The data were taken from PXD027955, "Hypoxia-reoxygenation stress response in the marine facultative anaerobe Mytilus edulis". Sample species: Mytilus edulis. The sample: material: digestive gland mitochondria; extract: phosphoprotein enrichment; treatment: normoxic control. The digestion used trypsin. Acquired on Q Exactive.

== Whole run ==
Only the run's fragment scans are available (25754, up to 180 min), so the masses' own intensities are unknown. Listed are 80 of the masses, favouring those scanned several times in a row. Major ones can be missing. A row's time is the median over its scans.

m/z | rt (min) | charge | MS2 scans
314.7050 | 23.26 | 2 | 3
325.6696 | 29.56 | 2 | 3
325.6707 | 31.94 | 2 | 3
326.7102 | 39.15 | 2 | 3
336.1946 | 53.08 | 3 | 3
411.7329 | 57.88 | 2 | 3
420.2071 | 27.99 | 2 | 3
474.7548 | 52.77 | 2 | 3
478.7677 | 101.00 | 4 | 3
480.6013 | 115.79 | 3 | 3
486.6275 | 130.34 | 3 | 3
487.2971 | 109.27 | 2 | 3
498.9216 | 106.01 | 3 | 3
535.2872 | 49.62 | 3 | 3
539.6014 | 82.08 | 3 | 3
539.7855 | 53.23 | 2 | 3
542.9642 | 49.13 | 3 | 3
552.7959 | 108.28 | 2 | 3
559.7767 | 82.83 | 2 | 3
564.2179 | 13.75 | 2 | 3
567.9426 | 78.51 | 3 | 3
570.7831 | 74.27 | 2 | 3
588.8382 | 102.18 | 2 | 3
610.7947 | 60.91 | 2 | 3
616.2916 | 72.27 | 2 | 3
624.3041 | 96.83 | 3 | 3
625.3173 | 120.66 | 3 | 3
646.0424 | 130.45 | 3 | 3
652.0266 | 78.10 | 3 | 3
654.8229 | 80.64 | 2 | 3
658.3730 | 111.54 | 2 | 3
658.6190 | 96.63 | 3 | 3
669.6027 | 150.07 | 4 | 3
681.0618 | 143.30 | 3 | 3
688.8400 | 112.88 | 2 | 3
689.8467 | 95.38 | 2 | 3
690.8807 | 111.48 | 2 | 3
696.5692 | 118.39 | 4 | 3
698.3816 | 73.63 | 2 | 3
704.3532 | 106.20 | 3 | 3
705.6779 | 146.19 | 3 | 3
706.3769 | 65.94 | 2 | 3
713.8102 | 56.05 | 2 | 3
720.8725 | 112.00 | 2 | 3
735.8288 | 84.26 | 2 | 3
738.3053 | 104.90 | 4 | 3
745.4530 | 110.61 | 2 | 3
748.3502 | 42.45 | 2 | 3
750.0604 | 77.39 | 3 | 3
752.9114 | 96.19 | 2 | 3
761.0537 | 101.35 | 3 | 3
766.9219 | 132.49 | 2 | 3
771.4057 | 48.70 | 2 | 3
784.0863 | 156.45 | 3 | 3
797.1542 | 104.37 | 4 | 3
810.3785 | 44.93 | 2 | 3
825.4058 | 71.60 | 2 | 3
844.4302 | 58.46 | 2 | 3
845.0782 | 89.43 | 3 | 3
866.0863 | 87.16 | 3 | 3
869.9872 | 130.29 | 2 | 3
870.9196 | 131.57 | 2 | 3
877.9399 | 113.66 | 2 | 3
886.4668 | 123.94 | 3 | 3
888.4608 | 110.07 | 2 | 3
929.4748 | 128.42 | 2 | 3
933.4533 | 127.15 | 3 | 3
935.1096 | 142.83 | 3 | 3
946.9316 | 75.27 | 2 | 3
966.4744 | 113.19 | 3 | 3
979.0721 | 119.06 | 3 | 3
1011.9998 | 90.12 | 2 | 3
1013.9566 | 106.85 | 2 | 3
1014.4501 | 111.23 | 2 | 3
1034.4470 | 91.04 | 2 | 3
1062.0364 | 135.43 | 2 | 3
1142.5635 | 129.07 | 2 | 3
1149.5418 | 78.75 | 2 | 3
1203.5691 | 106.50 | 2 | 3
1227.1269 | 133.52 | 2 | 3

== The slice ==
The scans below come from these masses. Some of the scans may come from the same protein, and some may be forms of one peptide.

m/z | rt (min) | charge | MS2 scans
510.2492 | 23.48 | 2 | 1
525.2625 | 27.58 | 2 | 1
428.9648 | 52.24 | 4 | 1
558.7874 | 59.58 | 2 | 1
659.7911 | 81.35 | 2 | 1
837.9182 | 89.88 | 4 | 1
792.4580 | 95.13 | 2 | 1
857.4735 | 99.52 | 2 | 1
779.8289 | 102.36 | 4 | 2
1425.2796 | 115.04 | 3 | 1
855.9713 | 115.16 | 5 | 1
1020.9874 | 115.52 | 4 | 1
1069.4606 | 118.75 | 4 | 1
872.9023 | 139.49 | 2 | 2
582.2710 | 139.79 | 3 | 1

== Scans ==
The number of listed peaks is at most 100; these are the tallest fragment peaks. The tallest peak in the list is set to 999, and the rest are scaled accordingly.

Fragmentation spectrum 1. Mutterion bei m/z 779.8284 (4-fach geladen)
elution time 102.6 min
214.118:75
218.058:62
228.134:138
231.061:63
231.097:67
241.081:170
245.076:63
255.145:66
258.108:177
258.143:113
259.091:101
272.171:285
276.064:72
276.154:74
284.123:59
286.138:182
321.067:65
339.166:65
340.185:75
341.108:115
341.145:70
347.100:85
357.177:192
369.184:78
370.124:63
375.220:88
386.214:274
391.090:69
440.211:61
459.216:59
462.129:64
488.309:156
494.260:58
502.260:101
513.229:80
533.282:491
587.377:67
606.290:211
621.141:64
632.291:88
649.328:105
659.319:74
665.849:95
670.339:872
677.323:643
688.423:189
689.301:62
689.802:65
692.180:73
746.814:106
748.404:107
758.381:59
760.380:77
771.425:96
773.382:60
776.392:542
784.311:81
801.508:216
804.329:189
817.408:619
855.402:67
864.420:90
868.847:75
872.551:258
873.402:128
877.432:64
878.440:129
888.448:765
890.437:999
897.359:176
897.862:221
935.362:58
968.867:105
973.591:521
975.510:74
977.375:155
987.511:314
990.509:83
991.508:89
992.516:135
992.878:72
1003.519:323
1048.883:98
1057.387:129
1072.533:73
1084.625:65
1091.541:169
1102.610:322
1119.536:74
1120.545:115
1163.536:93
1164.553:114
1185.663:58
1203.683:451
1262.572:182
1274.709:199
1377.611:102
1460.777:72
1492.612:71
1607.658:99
Proposed peptide: KGSEGFAVNLC(+57.02)C(+57.02)GEDDDC(+57.02)DVAFHFNPR
Confidence: 0.99
From: Galectin domain-containing protein (MEDL_66897, A0A8S3VNS3)
Labelled peaks: y2 = 272.17; y3 = 386.21; y4 = 533.28; y5 = 670.34; y6 = 817.41; y7 = 888.45; y8 = 987.51; y8²⁺ = 494.26; y10 = 1262.57; y11 = 1377.61; y11²⁺ = 689.30; y12 = 1492.61; y12²⁺ = 746.81; y13 = 1607.66; y13²⁺ = 804.33; y14²⁺ = 868.85; y15²⁺ = 897.36; y16²⁺ = 977.38; y17²⁺ = 1057.39; b5 = 459.22; b6 = 606.29; b7 = 677.32; b7²⁺ = 339.17; b8 = 776.39; b9 = 890.44; b10 = 1003.52; b10²⁺ = 502.26; b11 = 1163.54; y3-NH3 = 369.18; y16-NH3²⁺ = 968.87; y17-NH3²⁺ = 1048.88; b3-H2O = 255.15; b7-H2O = 659.32; b8-H2O = 758.38; b9-NH3 = 873.40; a7 = 649.33; internal-VN = 214.12; internal-C(+57.02)G = 218.06; internal-NL = 228.13; internal-DD = 231.06; internal-ED = 245.08; internal-DC(+57.02) = 276.06; internal-DVA = 286.14; internal-C(+57.02)C(+57.02) = 321.07; internal-C(+57.02)GE = 347.10; internal-DDC(+57.02) = 391.09; internal-C(+57.02)GED = 462.13; y11²⁺ isotope = 689.80; y15²⁺ isotope = 897.86

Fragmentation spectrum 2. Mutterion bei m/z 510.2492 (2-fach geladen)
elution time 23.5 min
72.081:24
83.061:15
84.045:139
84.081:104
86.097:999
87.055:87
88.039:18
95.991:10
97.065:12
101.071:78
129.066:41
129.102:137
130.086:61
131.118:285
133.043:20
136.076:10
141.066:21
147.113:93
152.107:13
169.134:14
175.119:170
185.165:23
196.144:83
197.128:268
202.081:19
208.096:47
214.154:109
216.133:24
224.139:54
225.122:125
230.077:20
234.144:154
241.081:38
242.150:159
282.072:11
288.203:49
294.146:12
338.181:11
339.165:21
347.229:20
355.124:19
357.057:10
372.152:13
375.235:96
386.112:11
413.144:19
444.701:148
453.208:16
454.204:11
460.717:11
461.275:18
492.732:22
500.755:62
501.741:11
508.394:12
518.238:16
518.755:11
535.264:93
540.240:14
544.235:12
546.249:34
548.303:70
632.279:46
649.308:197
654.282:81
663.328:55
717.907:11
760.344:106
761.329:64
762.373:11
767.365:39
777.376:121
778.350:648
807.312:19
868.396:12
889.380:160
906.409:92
Proposed peptide: LQENC(+57.02)SIR
Confidence: 0.99
From: Galectin domain-containing protein (MEDL_66897, A0A8S3VNS3)
Labelled peaks: y1 = 175.12; y2 = 288.20; y3 = 375.24; y4 = 535.26; y5 = 649.31; y6 = 778.35; y7 = 906.41; b2 = 242.15; y4-NH3 = 518.24; y5-NH3 = 632.28; y6-H2O = 760.34; y6-NH3 = 761.33; y7-NH3 = 889.38; y7-H2O²⁺ = 444.70; b2-H2O = 224.14; b2-NH3 = 225.12; a2 = 214.15; p-NH3²⁺ = 501.74; internal-QEN = 372.15; Imm-E-H2O = 84.05; Imm-L/I = 86.10; Imm-N = 87.06; Imm-Q = 101.07; Imm-C(cam) = 133.04

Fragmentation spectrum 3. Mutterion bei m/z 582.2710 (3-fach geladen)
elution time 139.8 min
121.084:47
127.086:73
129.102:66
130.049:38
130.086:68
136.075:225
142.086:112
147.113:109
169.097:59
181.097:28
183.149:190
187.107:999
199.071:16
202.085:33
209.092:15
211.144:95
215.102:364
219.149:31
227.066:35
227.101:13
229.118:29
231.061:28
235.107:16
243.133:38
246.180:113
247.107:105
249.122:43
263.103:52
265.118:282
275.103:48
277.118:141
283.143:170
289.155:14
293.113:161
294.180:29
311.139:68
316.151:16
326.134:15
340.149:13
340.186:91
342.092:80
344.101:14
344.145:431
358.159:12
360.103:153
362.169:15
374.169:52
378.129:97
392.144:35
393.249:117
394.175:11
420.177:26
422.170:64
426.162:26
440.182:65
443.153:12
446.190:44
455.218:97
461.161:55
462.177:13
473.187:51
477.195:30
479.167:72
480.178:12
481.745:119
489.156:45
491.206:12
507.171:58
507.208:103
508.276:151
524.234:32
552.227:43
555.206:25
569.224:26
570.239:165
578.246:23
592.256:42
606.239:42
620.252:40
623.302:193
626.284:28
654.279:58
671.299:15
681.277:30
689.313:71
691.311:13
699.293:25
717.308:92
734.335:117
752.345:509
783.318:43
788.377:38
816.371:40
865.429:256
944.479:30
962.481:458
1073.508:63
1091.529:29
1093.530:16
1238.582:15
Proposed peptide: DVEYFEPLEDDFVK
Confidence: 0.99
From: Galectin domain-containing protein (MEDL_66897, A0A8S3VNS3)
Labelled peaks: y1 = 147.11; y2 = 246.18; y3 = 393.25; y4 = 508.28; y5 = 623.30; y6 = 752.35; y7 = 865.43; y8 = 962.48; y8²⁺ = 481.75; y9 = 1091.53; y10 = 1238.58; b2 = 215.10; b3 = 344.15; b4 = 507.21; b5 = 654.28; b6 = 783.32; y1-H2O = 129.10; y1-NH3 = 130.09; y6-H2O = 734.34; y8-H2O = 944.48; y9-H2O = 1073.51; b3-H2O = 326.13; a2 = 187.11; a3 = 316.15; a5 = 626.28; internal-PL-CO = 183.15; internal-EP-H2O = 209.09; internal-PL = 211.14; internal-EP = 227.10; internal-VE = 229.12; internal-DD = 231.06; internal-DF-CO = 235.11; internal-LE = 243.13; internal-FE-CO = 249.12; internal-DF = 263.10; internal-EY-CO = 265.12; internal-EY-H2O = 275.10; internal-FE = 277.12; internal-YF-CO = 283.14; internal-EY = 293.11; internal-YF = 311.14; internal-LED-H2O = 340.15; internal-EPL = 340.19; internal-EDD-H2O = 342.09; internal-LED = 358.16; internal-EDD = 360.10; internal-DFV = 362.17; internal-FEP = 374.17; internal-DDF = 378.13; internal-EYF-H2O = 422.17; internal-EYF = 440.18; internal-LEDD = 473.19; internal-DDFV = 477.20; internal-EDDF = 507.17; internal-EYFE = 569.22; internal-PLEDD = 570.24; internal-PLEDDF = 717.31; Imm-Y = 136.08

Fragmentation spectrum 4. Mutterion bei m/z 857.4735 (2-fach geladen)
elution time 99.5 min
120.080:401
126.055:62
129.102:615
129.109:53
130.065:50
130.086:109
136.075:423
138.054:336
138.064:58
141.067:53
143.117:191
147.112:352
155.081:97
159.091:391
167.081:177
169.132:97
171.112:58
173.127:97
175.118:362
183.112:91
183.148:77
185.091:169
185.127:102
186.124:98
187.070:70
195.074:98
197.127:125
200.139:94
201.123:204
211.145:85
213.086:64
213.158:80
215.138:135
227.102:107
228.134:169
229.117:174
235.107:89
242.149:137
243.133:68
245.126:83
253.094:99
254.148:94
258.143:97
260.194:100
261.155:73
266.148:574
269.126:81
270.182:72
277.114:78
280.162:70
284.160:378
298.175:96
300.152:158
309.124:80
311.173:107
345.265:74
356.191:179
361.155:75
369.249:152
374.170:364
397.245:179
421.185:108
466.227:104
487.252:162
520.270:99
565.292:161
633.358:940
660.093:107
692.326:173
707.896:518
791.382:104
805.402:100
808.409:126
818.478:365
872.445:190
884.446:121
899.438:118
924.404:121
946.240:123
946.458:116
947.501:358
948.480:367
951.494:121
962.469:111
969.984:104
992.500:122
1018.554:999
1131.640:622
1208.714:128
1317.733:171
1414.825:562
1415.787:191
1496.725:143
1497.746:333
Proposed peptide: ADIPSVIAEGKPFEIK
Confidence: 0.99
From: Galectin domain-containing protein (MEDL_66897, A0A8S3VNS3)
Labelled peaks: y1 = 147.11; y2 = 260.19; y5 = 633.36; y7 = 818.48; y8 = 947.50; y9 = 1018.55; y10 = 1131.64; y12 = 1317.73; y13²⁺ = 707.90; b2 = 187.07; b3 = 300.15; y1-H2O = 129.10; y1-NH3 = 130.09; b5-H2O = 466.23; b6-H2O = 565.29; internal-PSV-H2O = 266.15; internal-IPS-H2O = 280.16; internal-PSV = 284.16; internal-IPS = 298.18; internal-PFE = 374.17; internal-IPSV = 397.25; internal-PFEI = 487.25; Imm-F = 120.08

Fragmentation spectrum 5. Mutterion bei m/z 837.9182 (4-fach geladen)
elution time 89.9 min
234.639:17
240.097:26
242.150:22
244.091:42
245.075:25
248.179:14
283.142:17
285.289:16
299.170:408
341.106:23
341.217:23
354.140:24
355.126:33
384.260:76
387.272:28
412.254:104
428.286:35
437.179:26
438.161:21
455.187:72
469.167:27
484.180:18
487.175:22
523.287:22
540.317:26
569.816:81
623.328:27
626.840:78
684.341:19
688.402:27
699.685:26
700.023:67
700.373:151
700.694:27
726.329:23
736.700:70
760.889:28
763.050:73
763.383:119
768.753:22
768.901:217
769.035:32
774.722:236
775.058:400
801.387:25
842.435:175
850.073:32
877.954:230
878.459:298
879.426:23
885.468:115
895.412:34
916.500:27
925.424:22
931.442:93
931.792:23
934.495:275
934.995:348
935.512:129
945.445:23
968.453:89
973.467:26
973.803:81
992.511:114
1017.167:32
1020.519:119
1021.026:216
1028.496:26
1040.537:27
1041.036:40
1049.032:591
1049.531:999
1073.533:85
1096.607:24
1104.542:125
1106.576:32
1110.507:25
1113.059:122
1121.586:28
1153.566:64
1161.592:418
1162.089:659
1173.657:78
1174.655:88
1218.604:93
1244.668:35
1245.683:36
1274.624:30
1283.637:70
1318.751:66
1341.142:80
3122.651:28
Proposed peptide: AINLQQDEDPQGGDIAFHFNPRPSQGEVIR
Confidence: 0.99
From: Galectin domain-containing protein (MEDL_66897, A0A8S3VNS3)
Labelled peaks: y3 = 387.27; y8 = 885.47; y10²⁺ = 569.82; y11²⁺ = 626.84; y12²⁺ = 700.37; y13²⁺ = 768.90; y14²⁺ = 842.44; y15²⁺ = 877.95; y16²⁺ = 934.50; y16³⁺ = 623.33; y18²⁺ = 1020.52; y19²⁺ = 1049.03; y19³⁺ = 699.69; y20²⁺ = 1113.06; y21²⁺ = 1161.59; y21³⁺ = 774.72; y23²⁺ = 1283.64; y24²⁺ = 1341.14; b3 = 299.17; b4 = 412.25; b5 = 540.32; y10-NH3 = 1121.59; y20-NH3²⁺ = 1104.54; y23-H2O²⁺ = 1274.62; b5-NH3 = 523.29; b8-NH3 = 895.41; a4 = 384.26; internal-LQ = 242.15; internal-QD = 244.09; internal-DE = 245.08; internal-INL = 341.22; internal-PQGGD = 455.19; y21³⁺ isotope = 775.06; y15²⁺ isotope = 878.46; y16²⁺ isotope = 935.00; y18²⁺ isotope = 1021.03; y19²⁺ isotope = 1049.53; y21²⁺ isotope = 1162.09

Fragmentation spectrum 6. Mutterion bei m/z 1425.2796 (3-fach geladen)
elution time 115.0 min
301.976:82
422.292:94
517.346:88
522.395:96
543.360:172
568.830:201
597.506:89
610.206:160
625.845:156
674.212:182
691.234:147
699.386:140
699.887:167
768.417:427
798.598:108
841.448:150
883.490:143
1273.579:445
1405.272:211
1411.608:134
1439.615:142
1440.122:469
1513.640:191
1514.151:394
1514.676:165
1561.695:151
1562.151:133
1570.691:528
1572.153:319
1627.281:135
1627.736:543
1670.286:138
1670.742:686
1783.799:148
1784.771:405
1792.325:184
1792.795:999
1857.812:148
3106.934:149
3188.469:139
Proposed peptide: GAGM(+15.99)DNEPFSINFGC(+57.02)DC(+57.02)ENETC(+57.02)AFHFNPRPNEGVVIR
Confidence: 0.90
From: Galectin domain-containing protein (MEDL_66897, A0A8S3VNS3)
Labelled peaks: y5 = 543.36; y8 = 883.49; y10²⁺ = 568.83; y11²⁺ = 625.85; y12²⁺ = 699.39; y14²⁺ = 841.45; y21²⁺ = 1273.58; y24²⁺ = 1439.62; y30²⁺ = 1792.33; b7 = 691.23; y26-NH3²⁺ = 1561.70; y30-NH3²⁺ = 1783.80; b7-NH3 = 674.21; y12²⁺ isotope = 699.89; y24²⁺ isotope = 1440.12

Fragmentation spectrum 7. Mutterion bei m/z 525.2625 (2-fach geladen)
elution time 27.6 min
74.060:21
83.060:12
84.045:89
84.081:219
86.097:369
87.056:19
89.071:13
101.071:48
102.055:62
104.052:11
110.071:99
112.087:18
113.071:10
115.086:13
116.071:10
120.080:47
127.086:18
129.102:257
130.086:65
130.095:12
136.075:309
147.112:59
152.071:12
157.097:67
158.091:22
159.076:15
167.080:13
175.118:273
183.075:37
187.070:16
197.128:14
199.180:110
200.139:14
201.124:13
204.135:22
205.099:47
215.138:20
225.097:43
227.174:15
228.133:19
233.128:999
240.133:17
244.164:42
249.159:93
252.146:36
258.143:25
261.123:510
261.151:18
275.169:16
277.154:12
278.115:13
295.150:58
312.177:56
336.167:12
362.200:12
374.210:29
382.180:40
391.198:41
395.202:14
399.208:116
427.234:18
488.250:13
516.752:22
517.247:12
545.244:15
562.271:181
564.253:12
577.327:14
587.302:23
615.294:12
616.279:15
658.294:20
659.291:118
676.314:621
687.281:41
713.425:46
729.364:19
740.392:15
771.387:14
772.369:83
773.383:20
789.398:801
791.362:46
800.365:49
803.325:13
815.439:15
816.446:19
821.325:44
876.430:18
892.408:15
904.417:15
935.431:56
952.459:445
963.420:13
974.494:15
Proposed peptide: PYINYSHR
Confidence: 0.99
From: Galectin domain-containing protein (MEDL_66897, A0A8S3VNS3)
Labelled peaks: y1 = 175.12; y2 = 312.18; y3 = 399.21; y4 = 562.27; y5 = 676.31; y6 = 789.40; y6²⁺ = 395.20; y7 = 952.46; b2 = 261.12; b3 = 374.21; b4 = 488.25; y1-NH3 = 158.09; y2-NH3 = 295.15; y3-NH3 = 382.18; y4-NH3 = 545.24; y5-NH3 = 659.29; y6-H2O = 771.39; y6-NH3 = 772.37; y7-NH3 = 935.43; a2 = 233.13; p-NH3²⁺ = 516.75; internal-IN-CO = 200.14; internal-SH = 225.10; internal-IN = 228.13; internal-YI-CO = 249.16; internal-YI = 277.15; internal-NY = 278.12; internal-YIN = 391.20; Imm-L/I = 86.10; Imm-N = 87.06; Imm-H = 110.07; Imm-R-NH3 = 112.09; Imm-Y = 136.08

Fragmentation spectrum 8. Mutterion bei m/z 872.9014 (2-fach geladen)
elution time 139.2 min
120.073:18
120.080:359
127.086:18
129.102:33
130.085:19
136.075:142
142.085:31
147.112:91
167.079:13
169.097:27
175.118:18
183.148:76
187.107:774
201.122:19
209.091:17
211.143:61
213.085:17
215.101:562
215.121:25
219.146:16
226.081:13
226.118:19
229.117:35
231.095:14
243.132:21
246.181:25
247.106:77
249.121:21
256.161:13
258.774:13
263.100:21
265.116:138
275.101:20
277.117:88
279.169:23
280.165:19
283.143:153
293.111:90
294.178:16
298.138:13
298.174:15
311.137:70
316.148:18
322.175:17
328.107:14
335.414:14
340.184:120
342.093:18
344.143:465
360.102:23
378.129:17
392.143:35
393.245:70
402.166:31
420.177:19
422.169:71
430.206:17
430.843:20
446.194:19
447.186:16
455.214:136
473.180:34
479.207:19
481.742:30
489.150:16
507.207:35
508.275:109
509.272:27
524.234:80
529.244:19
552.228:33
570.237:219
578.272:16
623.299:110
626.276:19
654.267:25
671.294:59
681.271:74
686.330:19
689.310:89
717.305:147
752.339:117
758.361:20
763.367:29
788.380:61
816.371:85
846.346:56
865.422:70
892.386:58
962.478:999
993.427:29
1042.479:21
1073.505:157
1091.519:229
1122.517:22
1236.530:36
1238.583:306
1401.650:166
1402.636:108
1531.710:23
Same neutral mass as scan 3, at another charge. The peaks in common include scan 3's y4, y5, y6, y7, y8, y8²⁺, y9 and y10.
Proposed peptide: DVEYFEPLEDDFVK
Confidence: 0.99
From: Galectin domain-containing protein (MEDL_66897, A0A8S3VNS3)
Labelled peaks: y1 = 147.11; y2 = 246.18; y3 = 393.25; y4 = 508.28; y5 = 623.30; y6 = 752.34; y7 = 865.42; y8 = 962.48; y8²⁺ = 481.74; y9 = 1091.52; y10 = 1238.58; y11 = 1401.65; b2 = 215.10; b3 = 344.14; b4 = 507.21; b5 = 654.27; y1-H2O = 129.10; y1-NH3 = 130.09; y9-H2O = 1073.51; a2 = 187.11; a3 = 316.15; a5 = 626.28; internal-PL-CO = 183.15; internal-VE-CO = 201.12; internal-PL = 211.14; internal-VE = 229.12; internal-LE = 243.13; internal-FE-CO = 249.12; internal-DF = 263.10; internal-EY-CO = 265.12; internal-EY-H2O = 275.10; internal-FE = 277.12; internal-YF-CO = 283.14; internal-EY = 293.11; internal-YF = 311.14; internal-EPL-H2O = 322.18; internal-EPL = 340.18; internal-EDD-H2O = 342.09; internal-EDD = 360.10; internal-DDF = 378.13; internal-PLED = 455.21; internal-PLEDD = 570.24; internal-PLEDDF = 717.31; Imm-F = 120.08; Imm-Y = 136.08

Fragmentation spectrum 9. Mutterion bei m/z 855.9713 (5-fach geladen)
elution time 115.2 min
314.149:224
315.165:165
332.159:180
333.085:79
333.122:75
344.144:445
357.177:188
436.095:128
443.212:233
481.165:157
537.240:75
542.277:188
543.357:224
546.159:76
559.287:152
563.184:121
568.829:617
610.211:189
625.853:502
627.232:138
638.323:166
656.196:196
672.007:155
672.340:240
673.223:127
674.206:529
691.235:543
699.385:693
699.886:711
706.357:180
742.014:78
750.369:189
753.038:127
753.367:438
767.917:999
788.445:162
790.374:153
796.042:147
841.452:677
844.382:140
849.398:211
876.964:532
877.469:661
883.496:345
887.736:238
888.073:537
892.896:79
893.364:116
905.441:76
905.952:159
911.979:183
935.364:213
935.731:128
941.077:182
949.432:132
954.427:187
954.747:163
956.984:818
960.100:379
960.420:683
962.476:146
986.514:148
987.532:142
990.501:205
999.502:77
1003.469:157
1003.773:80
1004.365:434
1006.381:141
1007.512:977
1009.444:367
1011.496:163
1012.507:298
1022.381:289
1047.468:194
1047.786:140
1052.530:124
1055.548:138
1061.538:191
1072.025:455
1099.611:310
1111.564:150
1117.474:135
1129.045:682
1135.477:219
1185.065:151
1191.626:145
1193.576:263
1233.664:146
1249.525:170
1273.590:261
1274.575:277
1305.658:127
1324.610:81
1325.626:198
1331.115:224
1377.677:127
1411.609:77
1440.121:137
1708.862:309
Proposed peptide: GAGM(+15.99)DNEPFSINFGC(+57.02)DC(+57.02)ENETC(+57.02)AFHFNPRPNEGVVIR as its M+2 isotope
Confidence: 0.95
From: Galectin domain-containing protein (MEDL_66897, A0A8S3VNS3)
Labelled peaks: y5 = 543.36; y8 = 883.50; y10²⁺ = 568.83; y11²⁺ = 625.85; y12²⁺ = 699.39; y13²⁺ = 767.92; y14²⁺ = 841.45; y15²⁺ = 876.96; y16²⁺ = 956.98; y16³⁺ = 638.32; y17²⁺ = 1007.51; y17³⁺ = 672.01; y18²⁺ = 1072.03; y19²⁺ = 1129.05; y19³⁺ = 753.04; y20²⁺ = 1193.58; y20³⁺ = 796.04; y21²⁺ = 1273.59; y21³⁺ = 849.40; y22²⁺ = 1331.12; y22³⁺ = 887.74; y23³⁺ = 941.08; y24³⁺ = 960.10; b4 = 333.12; b7 = 691.24; b9 = 935.36; b10 = 1022.38; b11 = 1135.48; b12 = 1249.53; y11-NH3 = 1233.66; y20-NH3²⁺ = 1185.07; b7-H2O = 673.22; b7-NH3 = 674.21; b10-H2O = 1004.37; b11-H2O = 1117.47; internal-PFS-H2O = 314.15; internal-SIN = 315.17; internal-PFS = 332.16; internal-GC(+57.02)D = 333.09; internal-C(+57.02)DC(+57.02) = 436.10; internal-PFSIN = 559.29; internal-PFSINF = 706.36; y17³⁺ isotope = 672.34; y12²⁺ isotope = 699.89; y19³⁺ isotope = 753.37; y15²⁺ isotope = 877.47; y22³⁺ isotope = 888.07

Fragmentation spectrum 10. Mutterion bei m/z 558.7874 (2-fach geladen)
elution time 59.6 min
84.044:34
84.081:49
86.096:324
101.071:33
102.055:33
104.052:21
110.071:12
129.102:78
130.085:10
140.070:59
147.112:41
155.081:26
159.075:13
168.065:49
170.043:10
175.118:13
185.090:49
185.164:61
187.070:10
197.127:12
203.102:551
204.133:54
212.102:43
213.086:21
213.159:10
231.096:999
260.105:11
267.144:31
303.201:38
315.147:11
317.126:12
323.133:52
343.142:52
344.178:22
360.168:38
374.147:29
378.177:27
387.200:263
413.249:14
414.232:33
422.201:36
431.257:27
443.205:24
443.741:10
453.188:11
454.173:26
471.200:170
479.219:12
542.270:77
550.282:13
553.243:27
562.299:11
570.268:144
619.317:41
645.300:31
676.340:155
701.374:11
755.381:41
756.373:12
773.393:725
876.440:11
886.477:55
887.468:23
Proposed peptide: TEIPGGMQVGK
Confidence: 0.99
From: Galectin domain-containing protein (MEDL_66897, A0A8S3VNS3)
Labelled peaks: y1 = 147.11; y2 = 204.13; y3 = 303.20; y4 = 431.26; y5 = 562.30; y6 = 619.32; y7 = 676.34; y8 = 773.39; y8²⁺ = 387.20; y9 = 886.48; y9²⁺ = 443.74; b2 = 231.10; b3 = 344.18; y1-H2O = 129.10; y1-NH3 = 130.09; y4-H2O = 413.25; y4-NH3 = 414.23; y8-NH3 = 756.37; b2-H2O = 213.09; a2 = 203.10; internal-PG = 155.08; internal-PGG = 212.10; internal-MQ = 260.11; internal-GMQ = 317.13; internal-PGGM = 343.14; internal-GGMQ = 374.15; internal-PGGMQ = 471.20; internal-PGGMQV = 570.27; Imm-E-H2O = 84.04; Imm-K-NH3 = 84.08; Imm-L/I = 86.10; Imm-Q = 101.07; Imm-E = 102.06; Imm-M = 104.05

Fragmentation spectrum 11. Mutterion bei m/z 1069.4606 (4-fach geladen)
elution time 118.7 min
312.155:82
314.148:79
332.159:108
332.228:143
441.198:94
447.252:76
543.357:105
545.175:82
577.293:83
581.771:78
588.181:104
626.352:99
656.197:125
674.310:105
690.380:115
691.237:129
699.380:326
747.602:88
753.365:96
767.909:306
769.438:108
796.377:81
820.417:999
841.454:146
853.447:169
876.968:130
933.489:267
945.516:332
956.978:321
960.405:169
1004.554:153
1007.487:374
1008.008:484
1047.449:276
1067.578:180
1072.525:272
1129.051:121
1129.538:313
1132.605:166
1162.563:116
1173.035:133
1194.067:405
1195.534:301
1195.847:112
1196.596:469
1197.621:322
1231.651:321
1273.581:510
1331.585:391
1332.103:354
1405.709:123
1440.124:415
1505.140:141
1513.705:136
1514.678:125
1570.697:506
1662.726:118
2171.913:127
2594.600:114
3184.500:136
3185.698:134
Proposed peptide: GAGM(+15.99)DNEPFSINFGC(+57.02)DC(+57.02)EN(+0.98)ETC(+57.02)AFHFNPRPNEGVVIR
Confidence: 0.30
From: Galectin domain-containing protein (MEDL_66897, A0A8S3VNS3), if the peptide is right
Labelled peaks: y5 = 543.36; y12²⁺ = 699.38; y13²⁺ = 767.91; y14²⁺ = 841.45; y15²⁺ = 876.97; y16²⁺ = 956.98; y19²⁺ = 1129.54; y19³⁺ = 753.37; y20²⁺ = 1194.07; y20³⁺ = 796.38; y22²⁺ = 1331.59; y24²⁺ = 1440.12; y24³⁺ = 960.41; y26²⁺ = 1570.70; y26³⁺ = 1047.45; y30³⁺ = 1195.53; b7 = 691.24; y12-H2O²⁺ = 690.38; y25-NH3²⁺ = 1505.14; b6-NH3 = 545.18; internal-PFS-H2O = 314.15; internal-PFS = 332.16

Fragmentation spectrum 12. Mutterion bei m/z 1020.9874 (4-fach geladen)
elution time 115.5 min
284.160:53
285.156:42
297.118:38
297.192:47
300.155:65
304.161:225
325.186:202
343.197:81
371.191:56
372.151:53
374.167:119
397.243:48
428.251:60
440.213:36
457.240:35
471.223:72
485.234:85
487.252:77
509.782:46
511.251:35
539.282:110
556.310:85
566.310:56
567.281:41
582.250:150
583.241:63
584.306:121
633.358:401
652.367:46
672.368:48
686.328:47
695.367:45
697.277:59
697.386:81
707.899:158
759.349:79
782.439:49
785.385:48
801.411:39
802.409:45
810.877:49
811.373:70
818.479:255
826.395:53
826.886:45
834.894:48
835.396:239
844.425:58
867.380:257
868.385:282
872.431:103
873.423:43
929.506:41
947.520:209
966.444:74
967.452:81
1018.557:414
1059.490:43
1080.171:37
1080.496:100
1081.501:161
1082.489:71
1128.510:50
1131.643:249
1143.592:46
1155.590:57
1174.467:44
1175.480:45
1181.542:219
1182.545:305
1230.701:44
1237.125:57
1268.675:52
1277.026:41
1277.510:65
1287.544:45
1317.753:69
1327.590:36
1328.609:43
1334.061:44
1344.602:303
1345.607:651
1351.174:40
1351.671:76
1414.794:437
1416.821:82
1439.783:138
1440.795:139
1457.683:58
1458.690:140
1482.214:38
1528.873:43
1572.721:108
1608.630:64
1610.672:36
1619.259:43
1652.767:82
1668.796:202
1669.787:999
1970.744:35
Proposed peptide: IGEGQVIM(+15.99)NC(+57.02)C(+57.02)TGGDWGEEEKADIPSVIAEGKPFEIK as its M+1 isotope
Confidence: 0.75
Also possible: IGEGQVIM(+15.99)N(+0.98)C(+57.02)C(+57.02)TGGDWGEEEKADIPSVIAEGKPFEIK (0.10)
The extra dalton could be deamidation or an isotope peak.
From: a variant or close relative of Galectin domain-containing protein (MEDL_66897, A0A8S3VNS3)
Labelled peaks (top candidate): y5 = 633.36; y7 = 818.48; y8 = 947.52; y9 = 1018.56; y9²⁺ = 509.78; y10 = 1131.64; y11 = 1230.70; y12 = 1317.75; y13 = 1414.79; y13²⁺ = 707.90; y21²⁺ = 1143.59; y25²⁺ = 1351.17; y30³⁺ = 1128.51; b3 = 300.16; b5 = 485.23; b6 = 584.31; b7 = 697.39; b8 = 844.43; b15 = 1608.63; b23²⁺ = 1277.03; y8-H2O = 929.51; b6-NH3 = 567.28; b21-NH3²⁺ = 1175.48; a5 = 457.24; a6 = 556.31; internal-PSV = 284.16; internal-GQV = 285.16; internal-IAEG = 371.19; internal-GEGQ = 372.15; internal-IPSV = 397.24; internal-KADI = 428.25; internal-PFEI = 487.25; y25²⁺ isotope = 1351.67

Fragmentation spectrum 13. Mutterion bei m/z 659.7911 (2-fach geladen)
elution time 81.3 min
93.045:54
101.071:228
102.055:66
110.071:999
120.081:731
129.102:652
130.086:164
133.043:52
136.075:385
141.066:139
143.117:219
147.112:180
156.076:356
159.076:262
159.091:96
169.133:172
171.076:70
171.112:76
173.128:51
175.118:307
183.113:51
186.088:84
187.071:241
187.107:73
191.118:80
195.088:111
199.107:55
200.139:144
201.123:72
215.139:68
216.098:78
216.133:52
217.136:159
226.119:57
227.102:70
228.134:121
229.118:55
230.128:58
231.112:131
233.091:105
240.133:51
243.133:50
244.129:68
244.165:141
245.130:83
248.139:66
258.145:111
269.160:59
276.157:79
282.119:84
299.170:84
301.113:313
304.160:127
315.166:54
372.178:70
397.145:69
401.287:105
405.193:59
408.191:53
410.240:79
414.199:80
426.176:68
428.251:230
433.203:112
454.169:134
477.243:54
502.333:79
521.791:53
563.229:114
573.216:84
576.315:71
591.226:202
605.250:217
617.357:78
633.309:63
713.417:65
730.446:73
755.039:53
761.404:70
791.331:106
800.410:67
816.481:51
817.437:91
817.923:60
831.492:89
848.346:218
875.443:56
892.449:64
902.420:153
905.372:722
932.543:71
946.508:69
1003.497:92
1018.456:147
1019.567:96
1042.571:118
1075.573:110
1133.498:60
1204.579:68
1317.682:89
Proposed peptide: N(+0.98)ANLGGWGDEER
Confidence: 0.80
Also possible: NAN(+0.98)LGGWGDEER (0.20)
The fragments leave the site open.
From: Galectin domain-containing protein (MEDL_66897, A0A8S3VNS3)
Labelled peaks (top candidate): y1 = 175.12; y2 = 304.16; y3 = 433.20; y5 = 605.25; y6 = 791.33; y7 = 848.35; y8 = 905.37; y9 = 1018.46; b2 = 187.07; b3 = 301.11; b4 = 414.20; a2 = 159.08; internal-LGG = 228.13; internal-ANL = 299.17; Imm-E = 102.06; Imm-W = 159.09

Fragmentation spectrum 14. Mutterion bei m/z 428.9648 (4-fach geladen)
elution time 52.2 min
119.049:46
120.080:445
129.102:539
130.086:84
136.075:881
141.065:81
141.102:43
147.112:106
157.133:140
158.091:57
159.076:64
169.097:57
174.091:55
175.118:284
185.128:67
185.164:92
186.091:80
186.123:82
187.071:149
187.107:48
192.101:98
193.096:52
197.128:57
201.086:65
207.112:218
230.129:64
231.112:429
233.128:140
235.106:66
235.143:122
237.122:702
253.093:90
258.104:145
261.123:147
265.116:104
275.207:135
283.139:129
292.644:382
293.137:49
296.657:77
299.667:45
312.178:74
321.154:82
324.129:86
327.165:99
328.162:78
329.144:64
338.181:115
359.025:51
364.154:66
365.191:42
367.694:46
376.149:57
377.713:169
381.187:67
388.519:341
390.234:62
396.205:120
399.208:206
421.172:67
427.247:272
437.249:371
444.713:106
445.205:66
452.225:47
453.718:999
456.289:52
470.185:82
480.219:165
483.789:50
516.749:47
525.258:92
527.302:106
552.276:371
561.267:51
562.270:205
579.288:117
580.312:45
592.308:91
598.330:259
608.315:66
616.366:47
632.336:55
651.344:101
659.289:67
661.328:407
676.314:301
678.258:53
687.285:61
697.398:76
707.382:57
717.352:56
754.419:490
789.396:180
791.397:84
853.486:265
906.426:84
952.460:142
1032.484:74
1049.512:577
Against scan 7, this peptide measures about 663.32 Da heavier. Recurring here: scan 7's y1, y2, y3, y4, y5, y6 and y7.
Proposed peptide: TYVN(+0.98)GKPYINYSHR
Confidence: 0.90
From: Galectin domain-containing protein (MEDL_66897, A0A8S3VNS3)
Labelled peaks: y1 = 175.12; y2 = 312.18; y3 = 399.21; y4 = 562.27; y5 = 676.31; y6 = 789.40; y7 = 952.46; y8 = 1049.51; y8²⁺ = 525.26; b2 = 265.12; y1-NH3 = 158.09; y5-NH3 = 659.29; y8-NH3 = 1032.48; y8-NH3²⁺ = 516.75; b8-H2O = 906.43; b8-H2O²⁺ = 453.72; a2 = 237.12; Imm-Y = 136.08

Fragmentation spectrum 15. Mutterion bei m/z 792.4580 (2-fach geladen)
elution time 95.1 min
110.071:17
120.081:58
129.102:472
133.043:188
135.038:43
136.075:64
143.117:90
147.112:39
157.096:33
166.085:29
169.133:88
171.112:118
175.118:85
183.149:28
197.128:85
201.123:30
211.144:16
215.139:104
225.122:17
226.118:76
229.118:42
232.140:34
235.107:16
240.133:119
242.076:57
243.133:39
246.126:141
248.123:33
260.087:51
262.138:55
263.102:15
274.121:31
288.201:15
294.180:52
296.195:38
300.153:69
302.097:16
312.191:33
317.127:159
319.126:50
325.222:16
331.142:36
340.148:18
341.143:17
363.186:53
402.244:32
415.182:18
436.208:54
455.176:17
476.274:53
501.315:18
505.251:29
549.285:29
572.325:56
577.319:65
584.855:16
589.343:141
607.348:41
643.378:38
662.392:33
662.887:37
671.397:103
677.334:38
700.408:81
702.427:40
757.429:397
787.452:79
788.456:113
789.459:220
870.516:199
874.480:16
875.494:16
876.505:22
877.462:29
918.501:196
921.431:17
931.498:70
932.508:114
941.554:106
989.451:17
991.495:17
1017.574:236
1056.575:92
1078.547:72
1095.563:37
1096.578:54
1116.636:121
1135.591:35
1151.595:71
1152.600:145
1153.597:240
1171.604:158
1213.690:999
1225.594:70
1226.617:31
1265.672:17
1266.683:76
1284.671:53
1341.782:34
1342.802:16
Proposed peptide: LEKPVVESLPFGLR
Confidence: 0.99
From: Galectin domain-containing protein (MEDL_66897, A0A8S3VNS3)
Labelled peaks: y1 = 175.12; y2 = 288.20; y5 = 589.34; y6 = 702.43; y7 = 789.46; y8 = 918.50; y9 = 1017.57; y10 = 1116.64; y11 = 1213.69; y11²⁺ = 607.35; y12 = 1341.78; y12²⁺ = 671.40; b2 = 243.13; y12-H2O²⁺ = 662.39; y12-NH3²⁺ = 662.89; b2-H2O = 225.12; a2 = 215.14; internal-PVV = 296.20; internal-KPV = 325.22; Imm-F = 120.08

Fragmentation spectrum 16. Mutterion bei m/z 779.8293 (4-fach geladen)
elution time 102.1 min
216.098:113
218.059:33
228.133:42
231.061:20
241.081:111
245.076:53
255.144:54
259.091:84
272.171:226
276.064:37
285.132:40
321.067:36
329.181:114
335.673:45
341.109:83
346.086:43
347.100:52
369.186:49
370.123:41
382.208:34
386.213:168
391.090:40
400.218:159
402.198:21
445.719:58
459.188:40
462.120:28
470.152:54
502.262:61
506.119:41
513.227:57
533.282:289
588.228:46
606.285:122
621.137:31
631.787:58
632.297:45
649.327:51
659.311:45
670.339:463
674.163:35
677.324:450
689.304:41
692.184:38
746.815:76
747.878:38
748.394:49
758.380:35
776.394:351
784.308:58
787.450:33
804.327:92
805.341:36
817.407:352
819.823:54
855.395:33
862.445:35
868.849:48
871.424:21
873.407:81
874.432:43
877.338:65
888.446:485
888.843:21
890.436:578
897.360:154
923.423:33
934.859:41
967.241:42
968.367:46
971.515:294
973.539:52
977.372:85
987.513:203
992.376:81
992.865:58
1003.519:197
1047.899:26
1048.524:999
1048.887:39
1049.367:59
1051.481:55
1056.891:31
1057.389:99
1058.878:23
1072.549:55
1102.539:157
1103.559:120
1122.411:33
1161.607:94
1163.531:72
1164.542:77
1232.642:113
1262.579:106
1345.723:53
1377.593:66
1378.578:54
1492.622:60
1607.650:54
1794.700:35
The same precursor as scan 1. Recurring here: scan 1's y12, y12²⁺, y13, y13²⁺, y14²⁺, y15²⁺, y16²⁺ and y17²⁺.
Proposed peptide: KGSEGFAVNLC(+57.02)C(+57.02)GEDDDC(+57.02)DVAFHFNPR
Confidence: 0.99
From: Galectin domain-containing protein (MEDL_66897, A0A8S3VNS3)
Labelled peaks: y2 = 272.17; y3 = 386.21; y4 = 533.28; y5 = 670.34; y5²⁺ = 335.67; y6 = 817.41; y7 = 888.45; y8 = 987.51; y9 = 1102.54; y10 = 1262.58; y10²⁺ = 631.79; y11 = 1377.59; y11²⁺ = 689.30; y12 = 1492.62; y12²⁺ = 746.82; y13 = 1607.65; y13²⁺ = 804.33; y14²⁺ = 868.85; y15²⁺ = 897.36; y16²⁺ = 977.37; y17²⁺ = 1057.39; b4 = 402.20; b6 = 606.29; b7 = 677.32; b8 = 776.39; b9 = 890.44; b9²⁺ = 445.72; b10 = 1003.52; b10²⁺ = 502.26; y3-NH3 = 369.19; y7-NH3 = 871.42; y15-NH3²⁺ = 888.84; y16-H2O²⁺ = 968.37; b3-H2O = 255.14; b7-H2O = 659.31; b8-H2O = 758.38; b9-NH3 = 873.41; a7 = 649.33; a8 = 748.39; internal-C(+57.02)G = 218.06; internal-NL = 228.13; internal-DD = 231.06; internal-ED = 245.08; internal-DC(+57.02) = 276.06; internal-FH = 285.13; internal-C(+57.02)C(+57.02) = 321.07; internal-DDD = 346.09; internal-C(+57.02)GE = 347.10; internal-DDC(+57.02) = 391.09; internal-DDDC(+57.02) = 506.12

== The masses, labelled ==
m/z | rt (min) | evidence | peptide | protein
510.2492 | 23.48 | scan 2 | LQENC(+57.02)SIR | Galectin domain-containing protein (A0A8S3VNS3)
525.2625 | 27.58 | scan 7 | PYINYSHR | Galectin domain-containing protein (A0A8S3VNS3)
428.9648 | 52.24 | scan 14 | TYVN(+0.98)GKPYINYSHR | Galectin domain-containing protein (A0A8S3VNS3)
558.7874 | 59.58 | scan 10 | TEIPGGMQVGK | Galectin domain-containing protein (A0A8S3VNS3)
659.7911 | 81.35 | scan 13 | N(+0.98)ANLGGWGDEER (site uncertain) | Galectin domain-containing protein (A0A8S3VNS3)
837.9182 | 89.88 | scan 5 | AINLQQDEDPQGGDIAFHFNPRPSQGEVIR | Galectin domain-containing protein (A0A8S3VNS3)
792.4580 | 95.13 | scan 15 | LEKPVVESLPFGLR | Galectin domain-containing protein (A0A8S3VNS3)
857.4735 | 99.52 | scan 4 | ADIPSVIAEGKPFEIK | Galectin domain-containing protein (A0A8S3VNS3)
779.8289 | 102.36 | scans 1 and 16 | KGSEGFAVNLC(+57.02)C(+57.02)GEDDDC(+57.02)DVAFHFNPR | Galectin domain-containing protein (A0A8S3VNS3)
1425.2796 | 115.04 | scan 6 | GAGM(+15.99)DNEPFSINFGC(+57.02)DC(+57.02)ENETC(+57.02)AFHFNPRPNEGVVIR | Galectin domain-containing protein (A0A8S3VNS3)
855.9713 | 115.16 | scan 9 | GAGM(+15.99)DNEPFSINFGC(+57.02)DC(+57.02)ENETC(+57.02)AFHFNPRPNEGVVIR as its M+2 isotope | Galectin domain-containing protein (A0A8S3VNS3)
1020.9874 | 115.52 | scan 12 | IGEGQVIM(+15.99)NC(+57.02)C(+57.02)TGGDWGEEEKADIPSVIAEGKPFEIK as its M+1 isotope (uncertain) | a variant or close relative of Galectin domain-containing protein (A0A8S3VNS3)
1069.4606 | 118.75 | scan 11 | GAGM(+15.99)DNEPFSINFGC(+57.02)DC(+57.02)EN(+0.98)ETC(+57.02)AFHFNPRPNEGVVIR (only a guess) | Galectin domain-containing protein (A0A8S3VNS3), if the peptide is right
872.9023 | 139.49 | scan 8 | DVEYFEPLEDDFVK | Galectin domain-containing protein (A0A8S3VNS3)
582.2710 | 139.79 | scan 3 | DVEYFEPLEDDFVK | Galectin domain-containing protein (A0A8S3VNS3)

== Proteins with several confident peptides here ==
- Scans 1, 2, 3, 4, 5, 6, 7, 8, 9, 10, 12, 13, 14, 15 and 16: 12 peptides of Galectin domain-containing protein (MEDL_66897, A0A8S3VNS3) or of its close relatives. Scan 11 may belong here too.